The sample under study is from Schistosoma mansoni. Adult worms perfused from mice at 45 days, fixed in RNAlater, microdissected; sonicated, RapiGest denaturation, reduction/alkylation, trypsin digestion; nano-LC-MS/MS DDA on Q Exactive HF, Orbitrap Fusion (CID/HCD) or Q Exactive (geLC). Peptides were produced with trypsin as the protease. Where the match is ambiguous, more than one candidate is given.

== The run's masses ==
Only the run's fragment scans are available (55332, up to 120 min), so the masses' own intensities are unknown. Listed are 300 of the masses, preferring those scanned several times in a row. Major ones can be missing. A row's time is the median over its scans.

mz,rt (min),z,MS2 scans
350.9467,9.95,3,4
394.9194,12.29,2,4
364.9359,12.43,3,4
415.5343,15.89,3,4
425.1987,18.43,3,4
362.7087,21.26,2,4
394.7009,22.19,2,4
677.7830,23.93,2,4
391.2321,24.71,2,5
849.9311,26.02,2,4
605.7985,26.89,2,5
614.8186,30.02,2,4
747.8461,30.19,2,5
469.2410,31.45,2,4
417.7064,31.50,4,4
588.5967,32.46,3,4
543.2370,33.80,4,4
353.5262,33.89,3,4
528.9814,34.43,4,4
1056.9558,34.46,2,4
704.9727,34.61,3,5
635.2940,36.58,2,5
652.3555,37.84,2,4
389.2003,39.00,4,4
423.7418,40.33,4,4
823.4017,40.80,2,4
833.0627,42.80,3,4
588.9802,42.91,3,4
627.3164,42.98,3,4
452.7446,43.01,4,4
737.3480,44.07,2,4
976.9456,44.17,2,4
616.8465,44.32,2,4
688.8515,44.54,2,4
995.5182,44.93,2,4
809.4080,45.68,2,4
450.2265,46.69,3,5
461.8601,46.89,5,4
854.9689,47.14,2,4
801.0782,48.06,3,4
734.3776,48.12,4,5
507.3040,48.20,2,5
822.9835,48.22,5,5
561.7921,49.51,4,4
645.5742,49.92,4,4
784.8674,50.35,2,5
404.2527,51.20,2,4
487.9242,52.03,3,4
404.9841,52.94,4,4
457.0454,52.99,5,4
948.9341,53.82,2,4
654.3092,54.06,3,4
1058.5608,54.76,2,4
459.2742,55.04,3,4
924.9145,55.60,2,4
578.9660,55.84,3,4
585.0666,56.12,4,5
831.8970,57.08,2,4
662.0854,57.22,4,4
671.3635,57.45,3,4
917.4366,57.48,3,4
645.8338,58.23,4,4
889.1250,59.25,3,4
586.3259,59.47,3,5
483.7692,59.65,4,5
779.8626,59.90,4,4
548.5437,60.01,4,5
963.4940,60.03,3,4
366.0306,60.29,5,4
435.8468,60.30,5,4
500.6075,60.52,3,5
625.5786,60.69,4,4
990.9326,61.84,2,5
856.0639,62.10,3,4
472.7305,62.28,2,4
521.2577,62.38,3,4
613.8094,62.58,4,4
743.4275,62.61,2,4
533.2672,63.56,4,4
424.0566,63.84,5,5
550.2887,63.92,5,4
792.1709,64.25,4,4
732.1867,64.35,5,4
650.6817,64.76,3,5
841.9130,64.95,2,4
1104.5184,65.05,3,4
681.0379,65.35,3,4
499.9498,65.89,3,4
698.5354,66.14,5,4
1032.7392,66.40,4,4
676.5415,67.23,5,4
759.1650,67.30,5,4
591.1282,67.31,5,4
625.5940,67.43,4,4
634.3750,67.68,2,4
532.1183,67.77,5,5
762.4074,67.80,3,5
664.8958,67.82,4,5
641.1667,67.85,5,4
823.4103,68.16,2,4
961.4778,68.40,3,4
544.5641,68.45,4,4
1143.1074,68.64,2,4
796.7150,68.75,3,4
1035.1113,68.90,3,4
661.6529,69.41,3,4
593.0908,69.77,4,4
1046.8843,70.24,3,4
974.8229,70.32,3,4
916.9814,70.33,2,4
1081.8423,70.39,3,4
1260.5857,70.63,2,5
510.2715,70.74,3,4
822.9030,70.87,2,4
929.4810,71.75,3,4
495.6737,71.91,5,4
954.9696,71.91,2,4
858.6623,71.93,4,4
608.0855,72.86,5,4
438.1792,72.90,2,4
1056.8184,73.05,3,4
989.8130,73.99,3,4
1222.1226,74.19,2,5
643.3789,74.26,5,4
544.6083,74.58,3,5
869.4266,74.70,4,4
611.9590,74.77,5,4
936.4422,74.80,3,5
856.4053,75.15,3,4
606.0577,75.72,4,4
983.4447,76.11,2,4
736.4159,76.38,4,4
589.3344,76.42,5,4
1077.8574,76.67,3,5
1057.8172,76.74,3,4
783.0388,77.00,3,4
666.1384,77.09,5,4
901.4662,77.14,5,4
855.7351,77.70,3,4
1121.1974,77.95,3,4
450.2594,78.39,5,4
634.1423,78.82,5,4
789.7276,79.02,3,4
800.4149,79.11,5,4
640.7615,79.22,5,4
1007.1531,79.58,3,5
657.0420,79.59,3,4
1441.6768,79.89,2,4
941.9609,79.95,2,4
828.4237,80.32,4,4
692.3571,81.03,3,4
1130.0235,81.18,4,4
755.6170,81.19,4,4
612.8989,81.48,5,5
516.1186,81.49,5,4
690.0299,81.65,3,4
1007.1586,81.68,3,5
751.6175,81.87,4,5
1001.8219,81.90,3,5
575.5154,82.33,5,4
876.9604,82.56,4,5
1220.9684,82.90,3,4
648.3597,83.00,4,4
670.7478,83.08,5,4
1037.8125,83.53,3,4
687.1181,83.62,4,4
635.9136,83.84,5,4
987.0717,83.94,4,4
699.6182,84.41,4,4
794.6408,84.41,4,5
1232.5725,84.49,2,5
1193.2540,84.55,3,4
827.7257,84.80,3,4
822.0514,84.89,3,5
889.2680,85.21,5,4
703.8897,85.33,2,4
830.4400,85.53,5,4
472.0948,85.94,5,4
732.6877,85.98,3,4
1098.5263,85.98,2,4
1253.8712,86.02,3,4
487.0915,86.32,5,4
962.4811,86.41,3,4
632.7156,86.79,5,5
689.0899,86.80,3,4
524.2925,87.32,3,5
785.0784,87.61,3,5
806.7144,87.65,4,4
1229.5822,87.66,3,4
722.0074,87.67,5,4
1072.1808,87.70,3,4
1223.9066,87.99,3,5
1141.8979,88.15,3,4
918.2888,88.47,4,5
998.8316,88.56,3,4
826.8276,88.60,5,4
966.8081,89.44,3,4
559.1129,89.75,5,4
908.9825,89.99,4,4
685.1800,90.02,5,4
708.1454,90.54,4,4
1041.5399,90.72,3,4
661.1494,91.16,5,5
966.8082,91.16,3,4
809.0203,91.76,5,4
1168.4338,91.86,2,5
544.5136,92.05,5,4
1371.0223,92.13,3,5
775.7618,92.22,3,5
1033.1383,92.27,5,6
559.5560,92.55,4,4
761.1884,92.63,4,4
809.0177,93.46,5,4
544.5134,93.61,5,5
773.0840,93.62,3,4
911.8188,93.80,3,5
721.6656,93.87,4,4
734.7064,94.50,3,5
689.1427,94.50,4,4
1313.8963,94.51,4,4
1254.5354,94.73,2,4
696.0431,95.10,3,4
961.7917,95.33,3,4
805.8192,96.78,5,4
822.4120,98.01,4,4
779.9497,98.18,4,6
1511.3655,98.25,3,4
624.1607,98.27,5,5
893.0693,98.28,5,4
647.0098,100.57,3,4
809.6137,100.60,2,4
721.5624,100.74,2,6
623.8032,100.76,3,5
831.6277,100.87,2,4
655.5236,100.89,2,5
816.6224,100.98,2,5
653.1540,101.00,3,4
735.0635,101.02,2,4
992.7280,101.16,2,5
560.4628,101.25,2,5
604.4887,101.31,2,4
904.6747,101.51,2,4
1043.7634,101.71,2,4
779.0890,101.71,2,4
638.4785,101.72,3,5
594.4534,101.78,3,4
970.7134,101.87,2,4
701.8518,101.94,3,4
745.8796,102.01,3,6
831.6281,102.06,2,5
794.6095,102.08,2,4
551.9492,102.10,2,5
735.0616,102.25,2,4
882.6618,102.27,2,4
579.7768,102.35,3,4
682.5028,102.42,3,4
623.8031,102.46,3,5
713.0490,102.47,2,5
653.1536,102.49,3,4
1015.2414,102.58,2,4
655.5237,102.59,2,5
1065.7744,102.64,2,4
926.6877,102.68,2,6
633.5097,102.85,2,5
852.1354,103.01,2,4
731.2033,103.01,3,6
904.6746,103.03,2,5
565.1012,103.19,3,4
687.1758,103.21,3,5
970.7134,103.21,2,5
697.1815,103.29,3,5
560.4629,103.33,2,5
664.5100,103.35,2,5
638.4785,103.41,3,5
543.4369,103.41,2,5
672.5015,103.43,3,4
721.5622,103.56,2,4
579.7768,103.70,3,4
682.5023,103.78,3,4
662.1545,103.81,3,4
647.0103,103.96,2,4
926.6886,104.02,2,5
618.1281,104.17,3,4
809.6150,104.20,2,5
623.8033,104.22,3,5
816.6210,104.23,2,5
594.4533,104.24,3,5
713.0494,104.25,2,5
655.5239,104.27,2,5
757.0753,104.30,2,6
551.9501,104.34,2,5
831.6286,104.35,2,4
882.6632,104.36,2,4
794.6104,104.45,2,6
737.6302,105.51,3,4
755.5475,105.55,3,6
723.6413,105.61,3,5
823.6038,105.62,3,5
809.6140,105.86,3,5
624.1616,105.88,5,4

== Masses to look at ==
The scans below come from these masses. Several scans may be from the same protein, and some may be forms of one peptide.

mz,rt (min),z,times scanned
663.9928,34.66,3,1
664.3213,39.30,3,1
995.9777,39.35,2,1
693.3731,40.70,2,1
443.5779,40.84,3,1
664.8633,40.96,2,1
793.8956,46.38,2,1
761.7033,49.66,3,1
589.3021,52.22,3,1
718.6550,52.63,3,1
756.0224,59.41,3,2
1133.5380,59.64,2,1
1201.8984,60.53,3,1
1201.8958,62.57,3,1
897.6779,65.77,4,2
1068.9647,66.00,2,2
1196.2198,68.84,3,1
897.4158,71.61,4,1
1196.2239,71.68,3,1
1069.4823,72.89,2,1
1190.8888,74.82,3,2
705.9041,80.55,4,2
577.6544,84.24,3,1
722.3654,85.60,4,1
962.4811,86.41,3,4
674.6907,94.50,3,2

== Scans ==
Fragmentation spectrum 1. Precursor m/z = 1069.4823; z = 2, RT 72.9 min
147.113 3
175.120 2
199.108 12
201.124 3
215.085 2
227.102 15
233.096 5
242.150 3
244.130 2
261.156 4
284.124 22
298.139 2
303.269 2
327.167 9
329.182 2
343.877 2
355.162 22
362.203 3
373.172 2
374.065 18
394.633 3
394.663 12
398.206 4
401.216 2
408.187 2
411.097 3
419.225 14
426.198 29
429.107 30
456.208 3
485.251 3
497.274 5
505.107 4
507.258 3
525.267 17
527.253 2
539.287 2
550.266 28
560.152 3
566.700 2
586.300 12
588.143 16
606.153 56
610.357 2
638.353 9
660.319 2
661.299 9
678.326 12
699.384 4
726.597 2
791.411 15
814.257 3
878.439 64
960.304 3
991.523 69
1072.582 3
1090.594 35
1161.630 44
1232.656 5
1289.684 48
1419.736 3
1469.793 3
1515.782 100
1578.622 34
Shortlist:
#1 C(cam)DDMTPEGAAVISLQMGTNK, 99%
Protein: Calponin (A0A3Q0KL35)
Marked peaks:
147.11 y1
199.11 TP internal
201.12 IS internal
215.09 MT-18 internal
227.10 PE internal
233.10 MT internal
242.15 LQ internal
244.13 y2-17
261.16 y2
284.12 PEG internal
329.18 SLQ internal
355.16 PEGA internal
362.20 y3
401.22 y4-18
419.23 y4
426.20 PEGAA internal
525.27 PEGAAV internal
550.27 y5
660.32 y6-18
661.30 y6-17
678.33 y6
791.41 y7
878.44 y8
991.52 y9
1072.58 y10-18
1090.59 y10
1161.63 y11
1232.66 y12
1289.68 y13
1515.78 y15

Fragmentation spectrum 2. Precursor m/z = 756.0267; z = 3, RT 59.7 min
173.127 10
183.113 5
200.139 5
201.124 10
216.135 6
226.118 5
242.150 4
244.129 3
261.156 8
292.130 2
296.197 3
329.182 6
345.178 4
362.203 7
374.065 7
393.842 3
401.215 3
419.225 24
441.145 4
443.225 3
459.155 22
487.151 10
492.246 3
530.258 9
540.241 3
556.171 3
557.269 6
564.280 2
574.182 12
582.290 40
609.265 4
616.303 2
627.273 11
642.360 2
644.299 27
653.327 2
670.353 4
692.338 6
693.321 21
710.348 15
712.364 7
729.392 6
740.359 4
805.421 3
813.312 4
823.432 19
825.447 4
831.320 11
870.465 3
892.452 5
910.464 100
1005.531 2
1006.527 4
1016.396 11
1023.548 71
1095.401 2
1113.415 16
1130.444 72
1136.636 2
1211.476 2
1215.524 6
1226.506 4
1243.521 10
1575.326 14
Shortlist:
#1 C(pyrocam)DDISKEGQNIISLQYGTNK, 70%
Protein: Calponin (A0A3Q0KL35), if the peptide is right
Marked peaks:
173.13 IS-28 internal
183.11 IS-18 internal
201.12 IS internal
216.14 SK internal
242.15 LQ internal
244.13 y2-17
261.16 y2
292.13 QY internal
329.18 SLQ internal
345.18 y3-17
362.20 y3
374.07 b3
401.22 y4-18
419.23 y4
443.23 KEGQ internal
459.16 a4
487.15 b4
492.25 SLQY internal
556.17 b5-18
564.28 y5-18
574.18 b5
582.29 y5
692.34 y6-18
693.32 y6-17
710.35 y6
805.42 y7-18
813.31 b7-18
823.43 y7
831.32 b7
892.45 y8-18
910.46 y8
1005.53 y9-18
1006.53 y9-17
1016.40 b9
1023.55 y9
1113.42 b10-17
1130.44 b10
1136.64 y10
1215.52 a11
1226.51 b11-17
1243.52 b11

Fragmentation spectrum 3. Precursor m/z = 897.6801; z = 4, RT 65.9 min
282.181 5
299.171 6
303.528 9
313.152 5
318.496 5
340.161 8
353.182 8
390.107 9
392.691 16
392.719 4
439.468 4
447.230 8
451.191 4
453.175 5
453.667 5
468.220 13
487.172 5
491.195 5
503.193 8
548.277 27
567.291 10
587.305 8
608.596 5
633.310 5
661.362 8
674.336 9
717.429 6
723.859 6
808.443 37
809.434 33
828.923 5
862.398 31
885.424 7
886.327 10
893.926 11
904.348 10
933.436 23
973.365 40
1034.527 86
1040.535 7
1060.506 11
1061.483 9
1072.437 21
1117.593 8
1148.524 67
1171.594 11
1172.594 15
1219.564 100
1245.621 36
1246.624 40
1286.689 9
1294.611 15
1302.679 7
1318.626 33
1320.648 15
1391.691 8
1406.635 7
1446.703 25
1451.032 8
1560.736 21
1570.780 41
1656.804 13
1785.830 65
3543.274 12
Shortlist:
#1 C(cam)DNLSADGASVIGLQMGLPQNQVASQAGMSFGAHR, 90%
Protein: Calponin (A0A3Q0KL35)
Marked peaks:
299.17 GLQ internal
340.16 PQN internal
390.11 b3
468.22 PQNQ internal
503.19 b4
567.29 PQNQV internal
587.31 y5
674.34 y6
723.86 y14^2
862.40 y8
886.33 b9-18
904.35 b9
933.44 y9
973.37 b10-18
1061.48 y10
1072.44 b11-18
1148.52 y11
1219.56 y12
1318.63 y13
1446.70 y14
1560.74 y15
1656.80 y33^2
1785.83 y17

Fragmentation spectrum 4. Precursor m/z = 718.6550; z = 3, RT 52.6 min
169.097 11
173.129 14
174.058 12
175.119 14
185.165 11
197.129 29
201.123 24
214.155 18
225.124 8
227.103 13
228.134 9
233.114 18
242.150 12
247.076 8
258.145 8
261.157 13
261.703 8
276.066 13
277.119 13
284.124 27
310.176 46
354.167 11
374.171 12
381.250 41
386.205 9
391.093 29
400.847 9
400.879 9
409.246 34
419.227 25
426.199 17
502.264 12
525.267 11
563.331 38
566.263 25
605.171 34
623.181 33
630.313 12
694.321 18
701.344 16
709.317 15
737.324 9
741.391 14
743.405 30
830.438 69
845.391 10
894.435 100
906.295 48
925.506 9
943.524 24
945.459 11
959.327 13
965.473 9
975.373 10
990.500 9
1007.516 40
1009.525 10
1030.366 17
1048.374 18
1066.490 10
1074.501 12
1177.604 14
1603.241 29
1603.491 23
Compared with scan 1, the neutral mass is about 15.99 Da heavier. Recurring here: that scan's y2 and y4. Moved by the same mass: that scan's y5 to 566.26, y6 to 694.32, y8 to 894.44, y9 to 1007.52.
Shortlist:
#1 C(cam)DDMTPEGAAVISLQM(ox)GTNK, 99%
Protein: Calponin (A0A3Q0KL35)
Marked peaks:
242.15 AAV internal
261.16 y2
276.07 b2
284.12 PEG internal
391.09 b3
419.23 y4
426.20 PEGAA internal
502.26 y5-64
525.27 PEGAAV internal
566.26 y5
605.17 b5-18
623.18 b5
694.32 y6
743.41 y7-64
830.44 y8-64
894.44 y8
906.30 b8
943.52 y9-64
959.33 b9-18
990.50 y9-17
1007.52 y9
1030.37 b10-18
1048.37 b10

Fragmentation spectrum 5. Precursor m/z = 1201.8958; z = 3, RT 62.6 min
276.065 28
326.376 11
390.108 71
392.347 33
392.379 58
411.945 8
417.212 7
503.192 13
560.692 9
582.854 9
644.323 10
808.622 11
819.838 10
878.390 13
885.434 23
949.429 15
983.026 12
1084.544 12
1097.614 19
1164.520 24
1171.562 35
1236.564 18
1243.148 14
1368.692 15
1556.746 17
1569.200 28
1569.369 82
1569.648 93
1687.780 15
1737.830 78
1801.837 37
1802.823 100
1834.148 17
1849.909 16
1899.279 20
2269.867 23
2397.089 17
Relative to scan 3, this peptide measures about 15.97 Da heavier. The peaks in common include scan 3's b3 and b4. Moved by the same mass: scan 3's y8 to 878.39, y9 to 949.43, y11 to 1164.52, y17 to 1801.84.
Shortlist:
#1 C(cam)DNLSADGASVIGLQMGLPQNQVASQAGM(ox)SFGAHR, 60%
Protein: Calponin (A0A3Q0KL35), if the peptide is right
Marked peaks:
276.07 b2
390.11 b3
503.19 b4
878.39 y8
885.43 y9-64
949.43 y9
1164.52 y11
1171.56 y12-64
1737.83 y17-64
1801.84 y17
1802.82 b18

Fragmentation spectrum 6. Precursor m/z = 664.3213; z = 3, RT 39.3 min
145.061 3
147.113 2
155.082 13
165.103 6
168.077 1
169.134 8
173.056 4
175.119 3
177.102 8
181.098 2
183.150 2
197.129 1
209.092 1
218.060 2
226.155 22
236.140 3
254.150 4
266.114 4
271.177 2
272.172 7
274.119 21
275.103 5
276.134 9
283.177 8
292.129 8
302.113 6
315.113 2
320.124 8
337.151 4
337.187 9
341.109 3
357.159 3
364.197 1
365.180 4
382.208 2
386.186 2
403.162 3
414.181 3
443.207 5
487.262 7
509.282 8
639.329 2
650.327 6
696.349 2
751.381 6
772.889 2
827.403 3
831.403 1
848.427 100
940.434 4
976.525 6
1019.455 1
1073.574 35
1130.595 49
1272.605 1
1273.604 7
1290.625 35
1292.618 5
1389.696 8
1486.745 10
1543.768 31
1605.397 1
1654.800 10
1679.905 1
Shortlist:
#1 N(deam)GFQGPVC(cam)GPKPTYSQPR, 95%
Protein: Calponin (A0A3Q0KL35)
Marked peaks:
145.06 a2
155.08 GP internal
169.13 PV-28 internal
173.06 b2
175.12 y1
197.13 PV internal
218.06 C(cam)G internal
226.16 PK internal
254.15 GPV internal
272.17 y2
276.13 FQ internal
283.18 GPK internal
292.13 a3
302.11 b3-18
315.11 C(cam)GP internal
320.12 b3
357.16 PVC(cam) internal
382.21 QGPV internal
414.18 GPVC(cam) internal
443.21 C(cam)GPK internal
487.26 y4
639.33 PVC(cam)GPK internal
650.33 y5
751.38 y6
831.40 y7-17
848.43 y7
976.53 y8
1073.57 y9
1130.60 y10
1272.61 y11-18
1273.60 y11-17
1290.63 y11
1389.70 y12
1486.75 y13
1543.77 y14
1654.80 y15-17

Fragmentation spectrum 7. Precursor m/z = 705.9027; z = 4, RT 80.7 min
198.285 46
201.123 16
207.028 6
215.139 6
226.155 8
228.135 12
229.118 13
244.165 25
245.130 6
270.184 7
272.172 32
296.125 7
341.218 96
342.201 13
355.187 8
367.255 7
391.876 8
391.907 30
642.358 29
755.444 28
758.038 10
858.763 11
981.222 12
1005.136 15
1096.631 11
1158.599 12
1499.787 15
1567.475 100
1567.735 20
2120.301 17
Shortlist:
#1 TLKNGQILVELINAVYERTPNLPPK, 90%
Protein: Calponin (A0A3Q0KL35)
Marked peaks:
215.14 b2
226.16 y2-18
244.17 y2
341.22 y3
342.20 LVE internal
642.36 b6
755.44 b7
1096.63 b10

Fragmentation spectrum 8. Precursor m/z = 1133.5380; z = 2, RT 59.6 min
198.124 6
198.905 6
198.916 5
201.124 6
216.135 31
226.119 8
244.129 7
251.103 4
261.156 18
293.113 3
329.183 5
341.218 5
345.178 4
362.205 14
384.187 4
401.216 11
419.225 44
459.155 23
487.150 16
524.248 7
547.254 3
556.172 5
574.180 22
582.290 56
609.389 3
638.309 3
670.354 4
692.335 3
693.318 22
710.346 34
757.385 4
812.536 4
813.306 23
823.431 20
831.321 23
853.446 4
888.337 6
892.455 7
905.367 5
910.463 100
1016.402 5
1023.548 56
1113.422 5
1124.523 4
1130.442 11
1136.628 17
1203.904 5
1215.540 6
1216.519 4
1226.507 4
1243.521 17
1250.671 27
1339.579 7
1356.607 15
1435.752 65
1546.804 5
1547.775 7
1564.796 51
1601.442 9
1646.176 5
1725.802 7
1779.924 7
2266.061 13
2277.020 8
Shortlist:
#1 C(pyrocam)DDISKEGQNIISLQYGTNK, 70%
Protein: Calponin (A0A3Q0KL35), if the peptide is right
Marked peaks:
198.12 SK-18 internal
201.12 IS internal
216.14 SK internal
244.13 y2-17
261.16 y2
329.18 SLQ internal
341.22 NII internal
345.18 y3-17
362.21 y3
401.22 y4-18
419.23 y4
459.16 a4
487.15 b4
556.17 b5-18
574.18 b5
582.29 y5
692.34 y6-18
693.32 y6-17
710.35 y6
813.31 b7-18
823.43 y7
831.32 b7
888.34 b8
892.46 y8-18
910.46 y8
1016.40 b9
1023.55 y9
1113.42 b10-17
1124.52 precursor-18^2
1130.44 b10
1136.63 y10
1226.51 b11-17
1243.52 b11
1250.67 y11
1339.58 b12-17
1356.61 b12
1435.75 y13
1547.78 y14-17
1564.80 y14
1779.92 y16
2266.06 precursor

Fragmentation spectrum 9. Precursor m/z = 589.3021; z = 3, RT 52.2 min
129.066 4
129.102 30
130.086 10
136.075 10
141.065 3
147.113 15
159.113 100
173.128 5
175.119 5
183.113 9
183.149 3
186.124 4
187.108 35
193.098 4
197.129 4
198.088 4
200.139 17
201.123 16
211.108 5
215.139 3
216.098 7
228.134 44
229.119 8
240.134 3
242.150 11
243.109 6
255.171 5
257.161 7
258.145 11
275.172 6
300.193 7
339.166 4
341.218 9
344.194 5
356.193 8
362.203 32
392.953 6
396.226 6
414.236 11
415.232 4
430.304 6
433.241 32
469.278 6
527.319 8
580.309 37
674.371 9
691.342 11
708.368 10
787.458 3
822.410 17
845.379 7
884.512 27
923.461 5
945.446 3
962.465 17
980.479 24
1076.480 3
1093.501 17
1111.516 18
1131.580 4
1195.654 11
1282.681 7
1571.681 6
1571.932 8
Shortlist:
#1 SVINLQMGTNQFASQK, 99%
Protein: Calponin (A0A3Q0KL35)
Marked peaks:
129.10 y1-18
130.09 y1-17
147.11 y1
159.11 a2
187.11 b2
198.09 TN-18 internal
200.14 IN-28 internal
216.10 TN internal
228.13 IN internal
242.15 LQ internal
243.11 NQ internal
257.16 y2-18
258.15 y2-17
275.17 y2
300.19 b3
341.22 INL internal
344.19 y3-18
356.19 NLQ internal
362.20 y3
396.23 b4-18
414.24 b4
415.23 y4-18
433.24 y4
469.28 INLQ internal
527.32 b5
580.31 y5
691.34 y6-17
708.37 y6
822.41 y7
923.46 y8
962.47 y9-18
980.48 y9
1093.50 y10-18
1111.52 y10
Likely interfering peptide: VEAGKSPVDPIEDLGLK (3+), giving b2 229.12, y4 430.30, y6 674.37, y7 787.46, y8 884.51, y11 1195.65

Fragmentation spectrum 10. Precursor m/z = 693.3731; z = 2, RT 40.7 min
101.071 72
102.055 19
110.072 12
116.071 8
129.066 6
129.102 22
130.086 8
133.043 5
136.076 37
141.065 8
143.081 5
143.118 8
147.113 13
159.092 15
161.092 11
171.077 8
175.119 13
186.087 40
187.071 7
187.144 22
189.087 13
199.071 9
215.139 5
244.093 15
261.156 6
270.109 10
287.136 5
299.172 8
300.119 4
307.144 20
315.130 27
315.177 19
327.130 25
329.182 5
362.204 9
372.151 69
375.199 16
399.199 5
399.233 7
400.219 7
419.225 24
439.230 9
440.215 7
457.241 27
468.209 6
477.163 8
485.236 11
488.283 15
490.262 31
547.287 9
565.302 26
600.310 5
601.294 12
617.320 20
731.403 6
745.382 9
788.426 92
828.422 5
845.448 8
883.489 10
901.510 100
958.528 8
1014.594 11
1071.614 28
Shortlist:
#1 (cam)-AGEGIIGLQAGTNK, 85%
Protein: Calponin (A0A3Q0KL35)
Marked peaks:
101.07 a1
102.06 imm. E
129.07 b1
129.10 y1-18
130.09 y1-17
147.11 y1
186.09 b2
187.07 GE internal
244.09 GEG internal
261.16 y2
287.14 a3
299.17 GLQ internal
315.13 b3
362.20 y3
372.15 b4
419.23 y4
457.24 a5
485.24 b5
490.26 y5
600.31 y6-18
601.29 y6-17
731.40 y7
788.43 y8
901.51 y9
1014.59 y10
1071.61 y11

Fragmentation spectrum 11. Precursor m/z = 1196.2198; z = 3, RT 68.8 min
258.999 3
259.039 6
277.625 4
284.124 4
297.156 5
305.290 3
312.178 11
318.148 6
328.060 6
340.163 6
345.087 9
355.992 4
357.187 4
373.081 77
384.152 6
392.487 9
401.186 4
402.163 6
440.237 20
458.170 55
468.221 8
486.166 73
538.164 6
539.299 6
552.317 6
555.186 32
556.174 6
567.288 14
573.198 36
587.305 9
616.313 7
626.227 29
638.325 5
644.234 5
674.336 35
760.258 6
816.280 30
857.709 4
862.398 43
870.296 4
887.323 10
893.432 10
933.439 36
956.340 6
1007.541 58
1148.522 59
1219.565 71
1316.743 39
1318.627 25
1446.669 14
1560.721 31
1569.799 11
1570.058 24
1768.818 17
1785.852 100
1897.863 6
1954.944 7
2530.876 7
Relative to scan 3, the neutral mass is about 1.05 Da lighter. Shared peaks include scan 3's y6, y8, y9, y11, y12, y13, y15 and y17.
Shortlist:
#1 C(pyrocam)DNLSADGASVIGLQM(ox)GLPQNQVASQAGMSFGAHR, 75%
Protein: Calponin (A0A3Q0KL35), if the peptide is right
Marked peaks:
259.04 b2
312.18 y2
318.15 M(ox)GL internal
340.16 PQN internal
345.09 a3
373.08 b3
440.24 y4
458.17 a4
468.22 PQNQ internal
486.17 b4
555.19 b5-18
556.17 b5-17
567.29 PQNQV internal
573.20 b5
587.31 y5
626.23 b6-18
638.33 PQNQVA internal
644.23 b6
674.34 y6
816.28 b8
862.40 y8
870.30 b9-17
887.32 b9
893.43 y17^2
933.44 y9
956.34 b10-18
1148.52 y11
1219.57 y12
1318.63 y13
1560.72 y15
1768.82 y17-17
1785.85 y17

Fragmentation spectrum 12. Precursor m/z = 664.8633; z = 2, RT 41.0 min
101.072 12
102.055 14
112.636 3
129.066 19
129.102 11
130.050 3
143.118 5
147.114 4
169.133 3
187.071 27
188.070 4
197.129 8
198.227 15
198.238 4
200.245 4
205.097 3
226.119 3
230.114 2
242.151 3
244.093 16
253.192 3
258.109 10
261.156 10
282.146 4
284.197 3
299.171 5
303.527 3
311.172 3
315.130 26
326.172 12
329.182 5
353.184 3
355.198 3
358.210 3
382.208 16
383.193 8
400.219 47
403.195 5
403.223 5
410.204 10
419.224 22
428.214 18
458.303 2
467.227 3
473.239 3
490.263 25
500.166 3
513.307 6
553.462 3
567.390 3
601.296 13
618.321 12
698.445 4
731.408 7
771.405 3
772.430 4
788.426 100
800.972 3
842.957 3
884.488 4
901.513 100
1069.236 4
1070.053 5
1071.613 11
Compared with scan 10, this peptide measures about 57.02 Da lighter. The peaks in common include that scan's y1, y2, y4, y5, y7, y8, y9 and y11. Shifted by that mass: that scan's b2 to 129.07, b3 to 258.11, b4 to 315.13, b5 to 428.21.
Shortlist:
#1 AGEGIIGLQAGTNK, 99%
Protein: Calponin (A0A3Q0KL35)
Marked peaks:
101.07 a2
102.06 imm. E
129.07 b2
129.10 y1-18
147.11 y1
187.07 GE internal
230.11 a3
242.15 LQ internal
244.09 GEG internal
258.11 b3
261.16 y2
284.20 GII internal
299.17 GLQ internal
315.13 b4
400.22 a5
410.20 b5-18
419.22 y4
428.21 b5
473.24 y5-17
490.26 y5
601.30 y6-17
618.32 y6
731.41 y7
771.41 y8-17
788.43 y8
884.49 y9-17
901.51 y9
1071.61 y11

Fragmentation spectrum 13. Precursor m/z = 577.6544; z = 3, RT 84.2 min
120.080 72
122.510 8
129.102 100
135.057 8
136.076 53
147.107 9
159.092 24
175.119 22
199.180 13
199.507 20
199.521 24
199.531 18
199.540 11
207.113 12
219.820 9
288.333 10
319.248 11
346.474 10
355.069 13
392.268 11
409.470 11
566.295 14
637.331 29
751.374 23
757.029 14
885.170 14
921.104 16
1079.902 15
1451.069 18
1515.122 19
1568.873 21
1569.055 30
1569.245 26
Shortlist:
#1 NGQILVELINAVYER, 90%
Protein: Calponin (A0A3Q0KL35)
Marked peaks:
136.08 imm. Y
175.12 y1
566.30 y4
637.33 y5
751.37 y6

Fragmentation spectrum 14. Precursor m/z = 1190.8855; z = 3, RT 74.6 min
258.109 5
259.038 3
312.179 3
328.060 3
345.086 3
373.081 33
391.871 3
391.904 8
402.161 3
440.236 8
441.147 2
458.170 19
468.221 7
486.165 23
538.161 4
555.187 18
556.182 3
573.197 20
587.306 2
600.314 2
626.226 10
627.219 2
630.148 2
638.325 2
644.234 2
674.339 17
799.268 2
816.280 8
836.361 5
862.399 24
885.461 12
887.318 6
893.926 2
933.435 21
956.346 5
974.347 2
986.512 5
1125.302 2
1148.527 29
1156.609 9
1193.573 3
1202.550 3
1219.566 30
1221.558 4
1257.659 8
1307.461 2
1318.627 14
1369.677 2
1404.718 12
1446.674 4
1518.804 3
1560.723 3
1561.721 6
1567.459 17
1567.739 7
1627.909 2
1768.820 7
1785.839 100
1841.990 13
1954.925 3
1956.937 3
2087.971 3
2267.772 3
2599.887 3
Against scan 3, this peptide measures about 17.06 Da lighter. The peaks in common include that scan's y6, y8, y9, y11, y12, y13, y14 and y15.
Shortlist:
#1 C(pyrocam)DNLSADGASVIGLQMGLPQNQVASQAGMSFGAHR, 75%
Protein: Calponin (A0A3Q0KL35), if the peptide is right
Marked peaks:
259.04 b2
312.18 y2
345.09 a3
373.08 b3
440.24 y4
458.17 a4
468.22 PQNQ internal
486.17 b4
555.19 b5-18
573.20 b5
587.31 y5
626.23 b6-18
638.33 PQNQVA internal
644.23 b6
674.34 y6
816.28 b8
862.40 y8
887.32 b9
933.44 y9
956.35 b10-18
974.35 b10
1148.53 y11
1202.55 y12-17
1219.57 y12
1318.63 y13
1369.68 y27-17^2
1446.67 y14
1560.72 y15
1785.84 precursor^2

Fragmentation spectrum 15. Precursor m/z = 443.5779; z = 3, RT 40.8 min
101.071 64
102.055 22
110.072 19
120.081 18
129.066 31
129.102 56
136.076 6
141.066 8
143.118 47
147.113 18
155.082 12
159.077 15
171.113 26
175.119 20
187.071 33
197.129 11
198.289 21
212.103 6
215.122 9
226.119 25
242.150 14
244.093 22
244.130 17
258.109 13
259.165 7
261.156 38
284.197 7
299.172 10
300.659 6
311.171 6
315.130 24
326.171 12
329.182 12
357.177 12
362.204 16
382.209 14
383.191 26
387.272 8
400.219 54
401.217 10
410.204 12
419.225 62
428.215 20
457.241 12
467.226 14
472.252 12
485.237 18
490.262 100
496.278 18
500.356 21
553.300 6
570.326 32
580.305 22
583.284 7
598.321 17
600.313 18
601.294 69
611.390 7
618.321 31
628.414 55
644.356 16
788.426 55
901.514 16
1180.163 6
Same neutral mass as scan 12, in a different charge state and at about the same time. The peaks in common include scan 12's b5, y1, y2, y4, y5, y6, y8 and y9.
Shortlist:
#1 AGEGIIGLQAGTNK, 99%
Protein: Calponin (A0A3Q0KL35)
Marked peaks:
101.07 a2
102.06 imm. E
129.07 b2
129.10 y1-18
141.07 GT-18 internal
143.12 GI-28 internal
147.11 y1
159.08 GT internal
171.11 GI internal
187.07 GE internal
242.15 LQ internal
244.09 GEG internal
244.13 y2-17
258.11 b3
261.16 y2
284.20 GII internal
299.17 GLQ internal
300.66 y6-18^2
315.13 b4
357.18 GEGI internal
362.20 y3
400.22 a5
401.22 y4-18
410.20 b5-18
419.23 y4
428.22 b5
472.25 y5-18
490.26 y5
570.33 a7
580.31 b7-18
598.32 b7
600.31 y6-18
601.29 y6-17
618.32 y6
788.43 y8
901.51 y9

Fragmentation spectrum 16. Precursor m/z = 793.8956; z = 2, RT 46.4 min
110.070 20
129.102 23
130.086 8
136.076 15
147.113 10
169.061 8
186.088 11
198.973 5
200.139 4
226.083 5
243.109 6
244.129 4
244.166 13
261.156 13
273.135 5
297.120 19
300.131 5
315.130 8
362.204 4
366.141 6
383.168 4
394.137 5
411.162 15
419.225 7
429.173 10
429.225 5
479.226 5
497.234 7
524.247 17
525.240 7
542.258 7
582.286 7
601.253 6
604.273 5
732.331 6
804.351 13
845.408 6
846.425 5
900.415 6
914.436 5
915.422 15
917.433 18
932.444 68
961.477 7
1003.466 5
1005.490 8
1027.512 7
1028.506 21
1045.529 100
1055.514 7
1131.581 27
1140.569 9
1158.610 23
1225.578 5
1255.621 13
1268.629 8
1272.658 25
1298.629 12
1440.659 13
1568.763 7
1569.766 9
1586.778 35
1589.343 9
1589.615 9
Shortlist: unknown

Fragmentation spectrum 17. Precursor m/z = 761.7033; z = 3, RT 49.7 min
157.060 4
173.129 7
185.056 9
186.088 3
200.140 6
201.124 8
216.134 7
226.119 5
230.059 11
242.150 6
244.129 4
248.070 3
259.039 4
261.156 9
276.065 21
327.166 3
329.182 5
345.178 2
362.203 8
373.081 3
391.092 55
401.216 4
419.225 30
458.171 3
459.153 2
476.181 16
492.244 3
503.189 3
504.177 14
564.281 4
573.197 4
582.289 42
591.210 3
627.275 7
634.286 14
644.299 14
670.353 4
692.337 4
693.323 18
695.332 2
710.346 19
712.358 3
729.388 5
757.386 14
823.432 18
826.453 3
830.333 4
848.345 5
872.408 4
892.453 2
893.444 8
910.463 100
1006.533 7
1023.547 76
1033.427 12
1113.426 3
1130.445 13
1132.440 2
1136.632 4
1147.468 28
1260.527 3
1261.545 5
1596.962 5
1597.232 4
Shortlist:
#1 C(cam)DDISKEGQNIISLQYGTNK, 99%
Protein: Calponin (A0A3Q0KL35)
Marked peaks:
173.13 IS-28 internal
186.09 GQ internal
201.12 IS internal
216.13 SK internal
242.15 LQ internal
244.13 y2-17
248.07 a2
261.16 y2
276.07 b2
329.18 SLQ internal
345.18 y3-17
362.20 y3
373.08 b3-18
391.09 b3
401.22 y4-18
419.23 y4
476.18 a4
492.24 SLQY internal
504.18 b4
564.28 y5-18
573.20 b5-18
582.29 y5
591.21 b5
692.34 y6-18
693.32 y6-17
710.35 y6
823.43 y7
830.33 b7-18
848.35 b7
892.45 y8-18
893.44 y8-17
910.46 y8
1023.55 y9
1033.43 b9
1130.45 b10-17
1136.63 y10
1147.47 b10

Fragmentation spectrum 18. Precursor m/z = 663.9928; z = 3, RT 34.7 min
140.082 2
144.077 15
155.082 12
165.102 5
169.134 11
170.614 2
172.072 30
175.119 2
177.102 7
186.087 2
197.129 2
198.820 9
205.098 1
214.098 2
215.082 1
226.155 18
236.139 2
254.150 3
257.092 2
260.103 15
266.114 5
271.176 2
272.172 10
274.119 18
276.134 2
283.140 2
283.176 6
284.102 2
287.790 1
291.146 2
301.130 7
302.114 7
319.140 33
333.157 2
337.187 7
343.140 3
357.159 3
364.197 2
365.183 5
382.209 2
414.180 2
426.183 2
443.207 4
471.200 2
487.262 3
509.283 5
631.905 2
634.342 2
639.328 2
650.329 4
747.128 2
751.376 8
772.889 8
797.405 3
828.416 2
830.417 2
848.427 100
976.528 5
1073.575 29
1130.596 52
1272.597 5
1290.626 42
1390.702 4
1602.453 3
Against scan 6, the neutral mass is about 0.99 Da lighter. Shared peaks include that scan's y4, y5, y6, y7, y8, y9, y10 and y11. Moved by the same mass: that scan's b2 to 172.07, b3 to 319.14.
Shortlist:
#1 NGFQGPVC(cam)GPKPTYSQPR, 99%
Protein: Calponin (A0A3Q0KL35)
Marked peaks:
144.08 a2
155.08 GP internal
169.13 PV-28 internal
172.07 b2
175.12 y1
177.10 GF-28 internal
186.09 QG internal
197.13 PV internal
205.10 GF internal
226.16 PK internal
254.15 GPV internal
272.17 y2
276.13 FQ internal
283.14 QGP internal
283.18 GPK internal
291.15 a3
301.13 b3-18
302.11 b3-17
319.14 b3
333.16 GFQ internal
357.16 PVC(cam) internal
382.21 QGPV internal
414.18 GPVC(cam) internal
443.21 C(cam)GPK internal
487.26 y4
639.33 PVC(cam)GPK internal
650.33 y5
751.38 y6
830.42 y7-18
848.43 y7
976.53 y8
1073.58 y9
1130.60 y10
1290.63 y11

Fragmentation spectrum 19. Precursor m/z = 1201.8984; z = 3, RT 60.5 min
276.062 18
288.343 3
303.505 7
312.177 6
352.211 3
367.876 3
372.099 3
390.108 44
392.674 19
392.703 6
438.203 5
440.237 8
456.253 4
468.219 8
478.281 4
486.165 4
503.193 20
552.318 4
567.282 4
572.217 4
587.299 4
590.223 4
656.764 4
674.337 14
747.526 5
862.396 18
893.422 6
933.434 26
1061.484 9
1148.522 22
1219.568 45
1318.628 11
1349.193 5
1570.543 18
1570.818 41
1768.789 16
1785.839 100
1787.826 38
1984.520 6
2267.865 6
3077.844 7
Compared with scan 3, this peptide measures about 15.98 Da heavier. Recurring here: scan 3's y6, y8, y9, y10, y11, y12, y13 and y17.
Shortlist:
#1 C(cam)DNLSADGASVIGLQM(ox)GLPQNQVASQAGMSFGAHR, 90%
Protein: Calponin (A0A3Q0KL35)
Marked peaks:
276.06 b2
312.18 y2
372.10 b3-18
390.11 b3
440.24 y4
468.22 PQNQ internal
486.17 b4-17
503.19 b4
572.22 b5-18
587.30 y5
590.22 b5
674.34 y6
862.40 y8
893.42 y17^2
933.43 y9
1061.48 y10
1148.52 y11
1219.57 y12
1318.63 y13
1768.79 y17-17
1785.84 y17

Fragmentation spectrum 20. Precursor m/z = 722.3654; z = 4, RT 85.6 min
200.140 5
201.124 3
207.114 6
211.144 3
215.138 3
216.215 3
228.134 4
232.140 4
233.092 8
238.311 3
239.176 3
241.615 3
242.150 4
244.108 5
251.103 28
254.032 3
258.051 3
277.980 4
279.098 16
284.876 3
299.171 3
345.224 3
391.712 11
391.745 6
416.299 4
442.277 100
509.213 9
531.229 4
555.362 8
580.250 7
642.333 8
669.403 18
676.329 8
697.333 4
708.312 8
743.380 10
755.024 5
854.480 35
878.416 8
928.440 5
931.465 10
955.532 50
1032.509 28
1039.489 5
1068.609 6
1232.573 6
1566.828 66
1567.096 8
Shortlist:
#1 YDPDAERQVMGWIQQLTGQNIPLGR selected as M+1, 85%
Protein: Calponin (A0A3Q0KL35)
Marked peaks:
200.14 QV-28 internal
211.14 IP internal
215.14 LT internal
228.13 QV internal
232.14 y2
242.15 IQ internal
244.11 GW internal
251.10 a2
279.10 b2
345.22 y3
442.28 y4
555.36 y5
669.40 y6
854.48 y8
955.53 y9
1068.61 y10

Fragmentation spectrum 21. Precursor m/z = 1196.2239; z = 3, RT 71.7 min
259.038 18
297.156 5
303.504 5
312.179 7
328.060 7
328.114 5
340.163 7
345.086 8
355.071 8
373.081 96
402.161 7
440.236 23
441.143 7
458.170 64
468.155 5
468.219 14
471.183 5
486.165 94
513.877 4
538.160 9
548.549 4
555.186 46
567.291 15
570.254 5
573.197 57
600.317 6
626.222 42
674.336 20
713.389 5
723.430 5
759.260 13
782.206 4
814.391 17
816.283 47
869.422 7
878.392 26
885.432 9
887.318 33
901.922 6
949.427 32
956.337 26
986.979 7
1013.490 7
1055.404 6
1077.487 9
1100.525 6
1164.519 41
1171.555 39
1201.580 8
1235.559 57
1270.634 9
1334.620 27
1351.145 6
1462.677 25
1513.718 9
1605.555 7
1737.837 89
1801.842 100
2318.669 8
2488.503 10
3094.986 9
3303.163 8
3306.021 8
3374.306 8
Compared with scan 19, this peptide measures about 17.02 Da lighter. Shared peaks include scan 19's y2, y4 and y6. Moved by the same mass: scan 19's b2 to 259.04, b3 to 373.08, b4 to 486.17, b5 to 573.20.
Shortlist:
#1 C(pyrocam)DNLSADGASVIGLQMGLPQNQVASQAGM(ox)SFGAHR, 75%
Protein: Calponin (A0A3Q0KL35), if the peptide is right
Marked peaks:
259.04 b2
312.18 y2
340.16 PQN internal
345.09 a3
355.07 b3-18
373.08 b3
440.24 y4
458.17 a4
468.16 b4-18
468.22 PQNQ internal
486.17 b4
555.19 b5-18
567.29 PQNQV internal
573.20 b5
626.22 b6-18
674.34 y6
759.26 b7
814.39 y8-64
816.28 b8
878.39 y8
885.43 y9-64
887.32 b9
949.43 y9
956.34 b10-18
1013.49 y10-64
1055.40 b11-18
1077.49 y10
1100.53 y11-64
1164.52 y11
1171.56 y12-64
1235.56 y12
1270.63 y13-64
1334.62 y13
1462.68 y14
1737.84 y17-64
1801.84 y17

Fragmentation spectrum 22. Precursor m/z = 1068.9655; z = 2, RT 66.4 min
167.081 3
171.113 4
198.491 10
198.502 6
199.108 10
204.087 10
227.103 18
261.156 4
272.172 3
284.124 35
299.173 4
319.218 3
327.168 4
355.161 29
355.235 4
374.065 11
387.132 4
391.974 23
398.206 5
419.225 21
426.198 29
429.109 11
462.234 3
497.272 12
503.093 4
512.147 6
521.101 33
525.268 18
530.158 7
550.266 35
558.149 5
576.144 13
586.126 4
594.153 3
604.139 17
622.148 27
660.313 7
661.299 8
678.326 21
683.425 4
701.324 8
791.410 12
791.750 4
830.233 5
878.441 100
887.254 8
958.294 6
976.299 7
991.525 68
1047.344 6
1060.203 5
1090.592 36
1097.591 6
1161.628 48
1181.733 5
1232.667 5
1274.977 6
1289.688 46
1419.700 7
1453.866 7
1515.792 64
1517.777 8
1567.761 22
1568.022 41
Against scan 4, the neutral mass is about 17.03 Da lighter. Shared peaks include that scan's y2 and y4. Shifted by that mass: scan 4's b3 to 374.07.
Shortlist:
#1 C(pyrocam)DDM(ox)TPEGAAVISLQMGTNK, 70%
Protein: Calponin (A0A3Q0KL35), if the peptide is right
Marked peaks:
171.11 AV internal
199.11 TP internal
227.10 PE internal
261.16 y2
284.12 PEG internal
299.17 GAAV internal
355.16 PEGA internal
355.24 AAVI internal
374.07 b3
419.23 y4
426.20 PEGAA internal
503.09 b4-18
521.10 b4
525.27 PEGAAV internal
550.27 y5
558.15 b5-64
594.15 a5
604.14 b5-18
622.15 b5
660.31 y6-18
661.30 y6-17
678.33 y6
791.41 y7
830.23 b7-18
878.44 y8
887.25 b8-18
958.29 b9-18
976.30 b9
991.53 y9
1047.34 b10
1090.59 y10
1161.63 y11
1232.67 y12
1289.69 y13
1515.79 y15

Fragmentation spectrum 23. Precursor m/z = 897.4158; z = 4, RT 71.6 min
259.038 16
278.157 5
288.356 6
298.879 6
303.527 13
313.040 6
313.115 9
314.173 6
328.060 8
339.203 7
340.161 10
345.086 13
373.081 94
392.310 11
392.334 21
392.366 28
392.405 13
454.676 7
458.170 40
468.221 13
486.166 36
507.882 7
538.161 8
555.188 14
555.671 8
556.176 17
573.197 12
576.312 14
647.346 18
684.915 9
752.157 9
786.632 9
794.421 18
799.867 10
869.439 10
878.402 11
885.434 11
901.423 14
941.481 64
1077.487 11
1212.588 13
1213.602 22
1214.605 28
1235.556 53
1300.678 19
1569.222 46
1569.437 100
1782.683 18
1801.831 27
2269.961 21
Shortlist:
#1 C(pyrocam)DNLSADGASVIGLQMGLPQNQVASQAGM(ox)SFGAHR, 40%
Protein: Calponin (A0A3Q0KL35), if the peptide is right
Marked peaks:
259.04 b2
339.20 LPQ internal
340.16 PQN internal
345.09 a3
373.08 b3
458.17 a4
468.22 PQNQ internal
486.17 b4
555.19 b5-18
556.18 b5-17
573.20 b5
878.40 y8
885.43 y9-64
901.42 y17^2
1077.49 y10
1235.56 y12
1801.83 y17

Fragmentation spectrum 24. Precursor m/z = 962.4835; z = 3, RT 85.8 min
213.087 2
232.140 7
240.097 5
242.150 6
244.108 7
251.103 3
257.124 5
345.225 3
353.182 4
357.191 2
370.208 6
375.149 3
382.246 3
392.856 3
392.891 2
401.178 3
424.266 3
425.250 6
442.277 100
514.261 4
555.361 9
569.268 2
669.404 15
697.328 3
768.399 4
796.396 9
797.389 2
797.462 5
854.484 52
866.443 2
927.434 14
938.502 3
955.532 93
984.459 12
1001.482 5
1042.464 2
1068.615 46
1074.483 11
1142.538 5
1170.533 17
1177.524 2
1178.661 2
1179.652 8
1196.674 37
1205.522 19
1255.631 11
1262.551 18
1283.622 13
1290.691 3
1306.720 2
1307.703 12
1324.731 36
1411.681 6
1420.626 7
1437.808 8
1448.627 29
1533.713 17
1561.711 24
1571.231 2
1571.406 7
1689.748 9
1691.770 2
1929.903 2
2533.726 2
Shortlist:
#1 YDPDAERQVMGWIQQLTGQNIPLGR, 99%
Protein: Calponin (A0A3Q0KL35)
Marked peaks:
213.09 DP internal
232.14 y2
242.15 IQ internal
244.11 GW internal
251.10 a2
257.12 QQ internal
345.23 y3
357.19 GWI internal
370.21 IQQ internal
375.15 MGW internal
401.18 TGQN internal
424.27 y4-18
425.25 y4-17
442.28 y4
555.36 y5
569.27 PDAER internal
669.40 y6
697.33 PDAERQ internal
797.46 y7
854.48 y8
938.50 y9-17
955.53 y9
1068.62 y10
1074.48 b9
1177.52 a10
1178.66 y11-18
1179.65 y11-17
1196.67 y11
1205.52 b10
1262.55 b11
1306.72 y12-18
1307.70 y12-17
1324.73 y12
1420.63 a12
1437.81 y13
1448.63 b12
1533.71 a13
1561.71 b13

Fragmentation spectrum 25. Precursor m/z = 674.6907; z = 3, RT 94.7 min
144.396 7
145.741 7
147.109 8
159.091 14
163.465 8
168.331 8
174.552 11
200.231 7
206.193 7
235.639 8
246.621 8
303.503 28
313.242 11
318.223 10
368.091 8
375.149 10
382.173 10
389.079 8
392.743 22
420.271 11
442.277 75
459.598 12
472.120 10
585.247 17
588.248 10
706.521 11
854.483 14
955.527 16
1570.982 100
Compared with scan 24, this peptide measures about 863.38 Da lighter. Recurring here: scan 24's y4, y8 and y9. Shifted by that mass: that scan's b12 to 585.25 (b5 here).
Shortlist:
#1 (pyro)-QVMGWIQQLTGQNIPLGR, 60%
Protein: Calponin (A0A3Q0KL35), if the peptide is right
Marked peaks:
159.09 imm. W
375.15 MGW internal
442.28 y4
585.25 b5
854.48 y8
955.53 y9

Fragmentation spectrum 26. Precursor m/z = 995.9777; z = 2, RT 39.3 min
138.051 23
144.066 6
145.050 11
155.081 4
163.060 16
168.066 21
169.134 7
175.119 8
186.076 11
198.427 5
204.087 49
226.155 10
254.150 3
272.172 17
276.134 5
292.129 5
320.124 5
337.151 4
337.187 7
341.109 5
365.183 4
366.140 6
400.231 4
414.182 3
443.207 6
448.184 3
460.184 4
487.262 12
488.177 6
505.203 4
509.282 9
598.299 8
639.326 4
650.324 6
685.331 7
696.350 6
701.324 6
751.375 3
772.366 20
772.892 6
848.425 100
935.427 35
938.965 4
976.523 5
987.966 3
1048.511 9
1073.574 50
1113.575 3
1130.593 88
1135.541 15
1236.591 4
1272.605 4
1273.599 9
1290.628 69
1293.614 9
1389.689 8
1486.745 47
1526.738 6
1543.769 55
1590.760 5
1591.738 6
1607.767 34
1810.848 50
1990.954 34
Same neutral mass as scan 6, at another charge and at about the same time. The peaks in common include that scan's y7, y8, y9, y10, y11, y12, y13 and y14.
Shortlist:
#1 N(deam)GFQGPVC(cam)GPKPTYSQPR, 90%
Protein: Calponin (A0A3Q0KL35)
Marked peaks:
155.08 GP internal
175.12 y1
226.16 PK internal
254.15 GPV internal
272.17 y2
276.13 FQ internal
292.13 a3
320.12 b3
400.23 y3
414.18 GPVC(cam) internal
443.21 C(cam)GPK internal
448.18 b4
487.26 y4
488.18 b5-17
505.20 b5
639.33 PVC(cam)GPK internal
650.32 y5
701.32 b7
751.38 y6
848.43 y7
976.52 y8
1073.57 y9
1113.58 y10-17
1130.59 y10
1272.61 y11-18
1273.60 y11-17
1290.63 y11
1389.69 y12
1486.75 y13
1526.74 y14-17
1543.77 y14
1591.74 b15
1990.95 precursor

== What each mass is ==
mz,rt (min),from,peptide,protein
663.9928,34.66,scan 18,NGFQGPVC(cam)GPKPTYSQPR,Calponin (A0A3Q0KL35)
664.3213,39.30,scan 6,N(deam)GFQGPVC(cam)GPKPTYSQPR,Calponin (A0A3Q0KL35)
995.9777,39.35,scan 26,N(deam)GFQGPVC(cam)GPKPTYSQPR,Calponin (A0A3Q0KL35)
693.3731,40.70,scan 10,(cam)-AGEGIIGLQAGTNK,Calponin (A0A3Q0KL35)
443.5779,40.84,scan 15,AGEGIIGLQAGTNK,Calponin (A0A3Q0KL35)
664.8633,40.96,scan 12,AGEGIIGLQAGTNK,Calponin (A0A3Q0KL35)
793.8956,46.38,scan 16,unknown,-
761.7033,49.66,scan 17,C(cam)DDISKEGQNIISLQYGTNK,Calponin (A0A3Q0KL35)
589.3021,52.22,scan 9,SVINLQMGTNQFASQK,Calponin (A0A3Q0KL35)
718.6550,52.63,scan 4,C(cam)DDMTPEGAAVISLQM(ox)GTNK,Calponin (A0A3Q0KL35)
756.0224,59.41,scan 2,C(pyrocam)DDISKEGQNIISLQYGTNK (uncertain),"Calponin (A0A3Q0KL35), if the peptide is right"
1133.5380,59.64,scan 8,C(pyrocam)DDISKEGQNIISLQYGTNK (uncertain),"Calponin (A0A3Q0KL35), if the peptide is right"
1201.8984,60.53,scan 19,C(cam)DNLSADGASVIGLQM(ox)GLPQNQVASQAGMSFGAHR,Calponin (A0A3Q0KL35)
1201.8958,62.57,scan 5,C(cam)DNLSADGASVIGLQMGLPQNQVASQAGM(ox)SFGAHR (uncertain),"Calponin (A0A3Q0KL35), if the peptide is right"
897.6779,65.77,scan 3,C(cam)DNLSADGASVIGLQMGLPQNQVASQAGMSFGAHR,Calponin (A0A3Q0KL35)
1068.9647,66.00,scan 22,C(pyrocam)DDM(ox)TPEGAAVISLQMGTNK (uncertain),"Calponin (A0A3Q0KL35), if the peptide is right"
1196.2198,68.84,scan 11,C(pyrocam)DNLSADGASVIGLQM(ox)GLPQNQVASQAGMSFGAHR (uncertain),"Calponin (A0A3Q0KL35), if the peptide is right"
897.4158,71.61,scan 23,C(pyrocam)DNLSADGASVIGLQMGLPQNQVASQAGM(ox)SFGAHR (only a guess),"Calponin (A0A3Q0KL35), if the peptide is right"
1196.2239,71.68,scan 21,C(pyrocam)DNLSADGASVIGLQMGLPQNQVASQAGM(ox)SFGAHR (uncertain),"Calponin (A0A3Q0KL35), if the peptide is right"
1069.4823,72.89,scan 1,C(cam)DDMTPEGAAVISLQMGTNK,Calponin (A0A3Q0KL35)
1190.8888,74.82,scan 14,C(pyrocam)DNLSADGASVIGLQMGLPQNQVASQAGMSFGAHR (uncertain),"Calponin (A0A3Q0KL35), if the peptide is right"
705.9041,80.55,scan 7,TLKNGQILVELINAVYERTPNLPPK,Calponin (A0A3Q0KL35)
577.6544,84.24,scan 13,NGQILVELINAVYER,Calponin (A0A3Q0KL35)
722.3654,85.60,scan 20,YDPDAERQVMGWIQQLTGQNIPLGR selected as M+1,Calponin (A0A3Q0KL35)
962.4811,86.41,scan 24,YDPDAERQVMGWIQQLTGQNIPLGR,Calponin (A0A3Q0KL35)
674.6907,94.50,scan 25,(pyro)-QVMGWIQQLTGQNIPLGR (uncertain),"Calponin (A0A3Q0KL35), if the peptide is right"

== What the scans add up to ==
- Scans 1, 3, 4, 6, 7, 9, 10, 12, 13, 15, 17, 18, 19, 20, 24 and 26: 9 peptides of Calponin (A0A3Q0KL35). These scans cover residues 22-46, 52-76, 145-162, 171-184, 204-223, 252-267, 282-301 and 321-355 of its 361 residues. Scans 2, 5, 8, 11, 14, 21, 22, 23 and 25 may belong here too.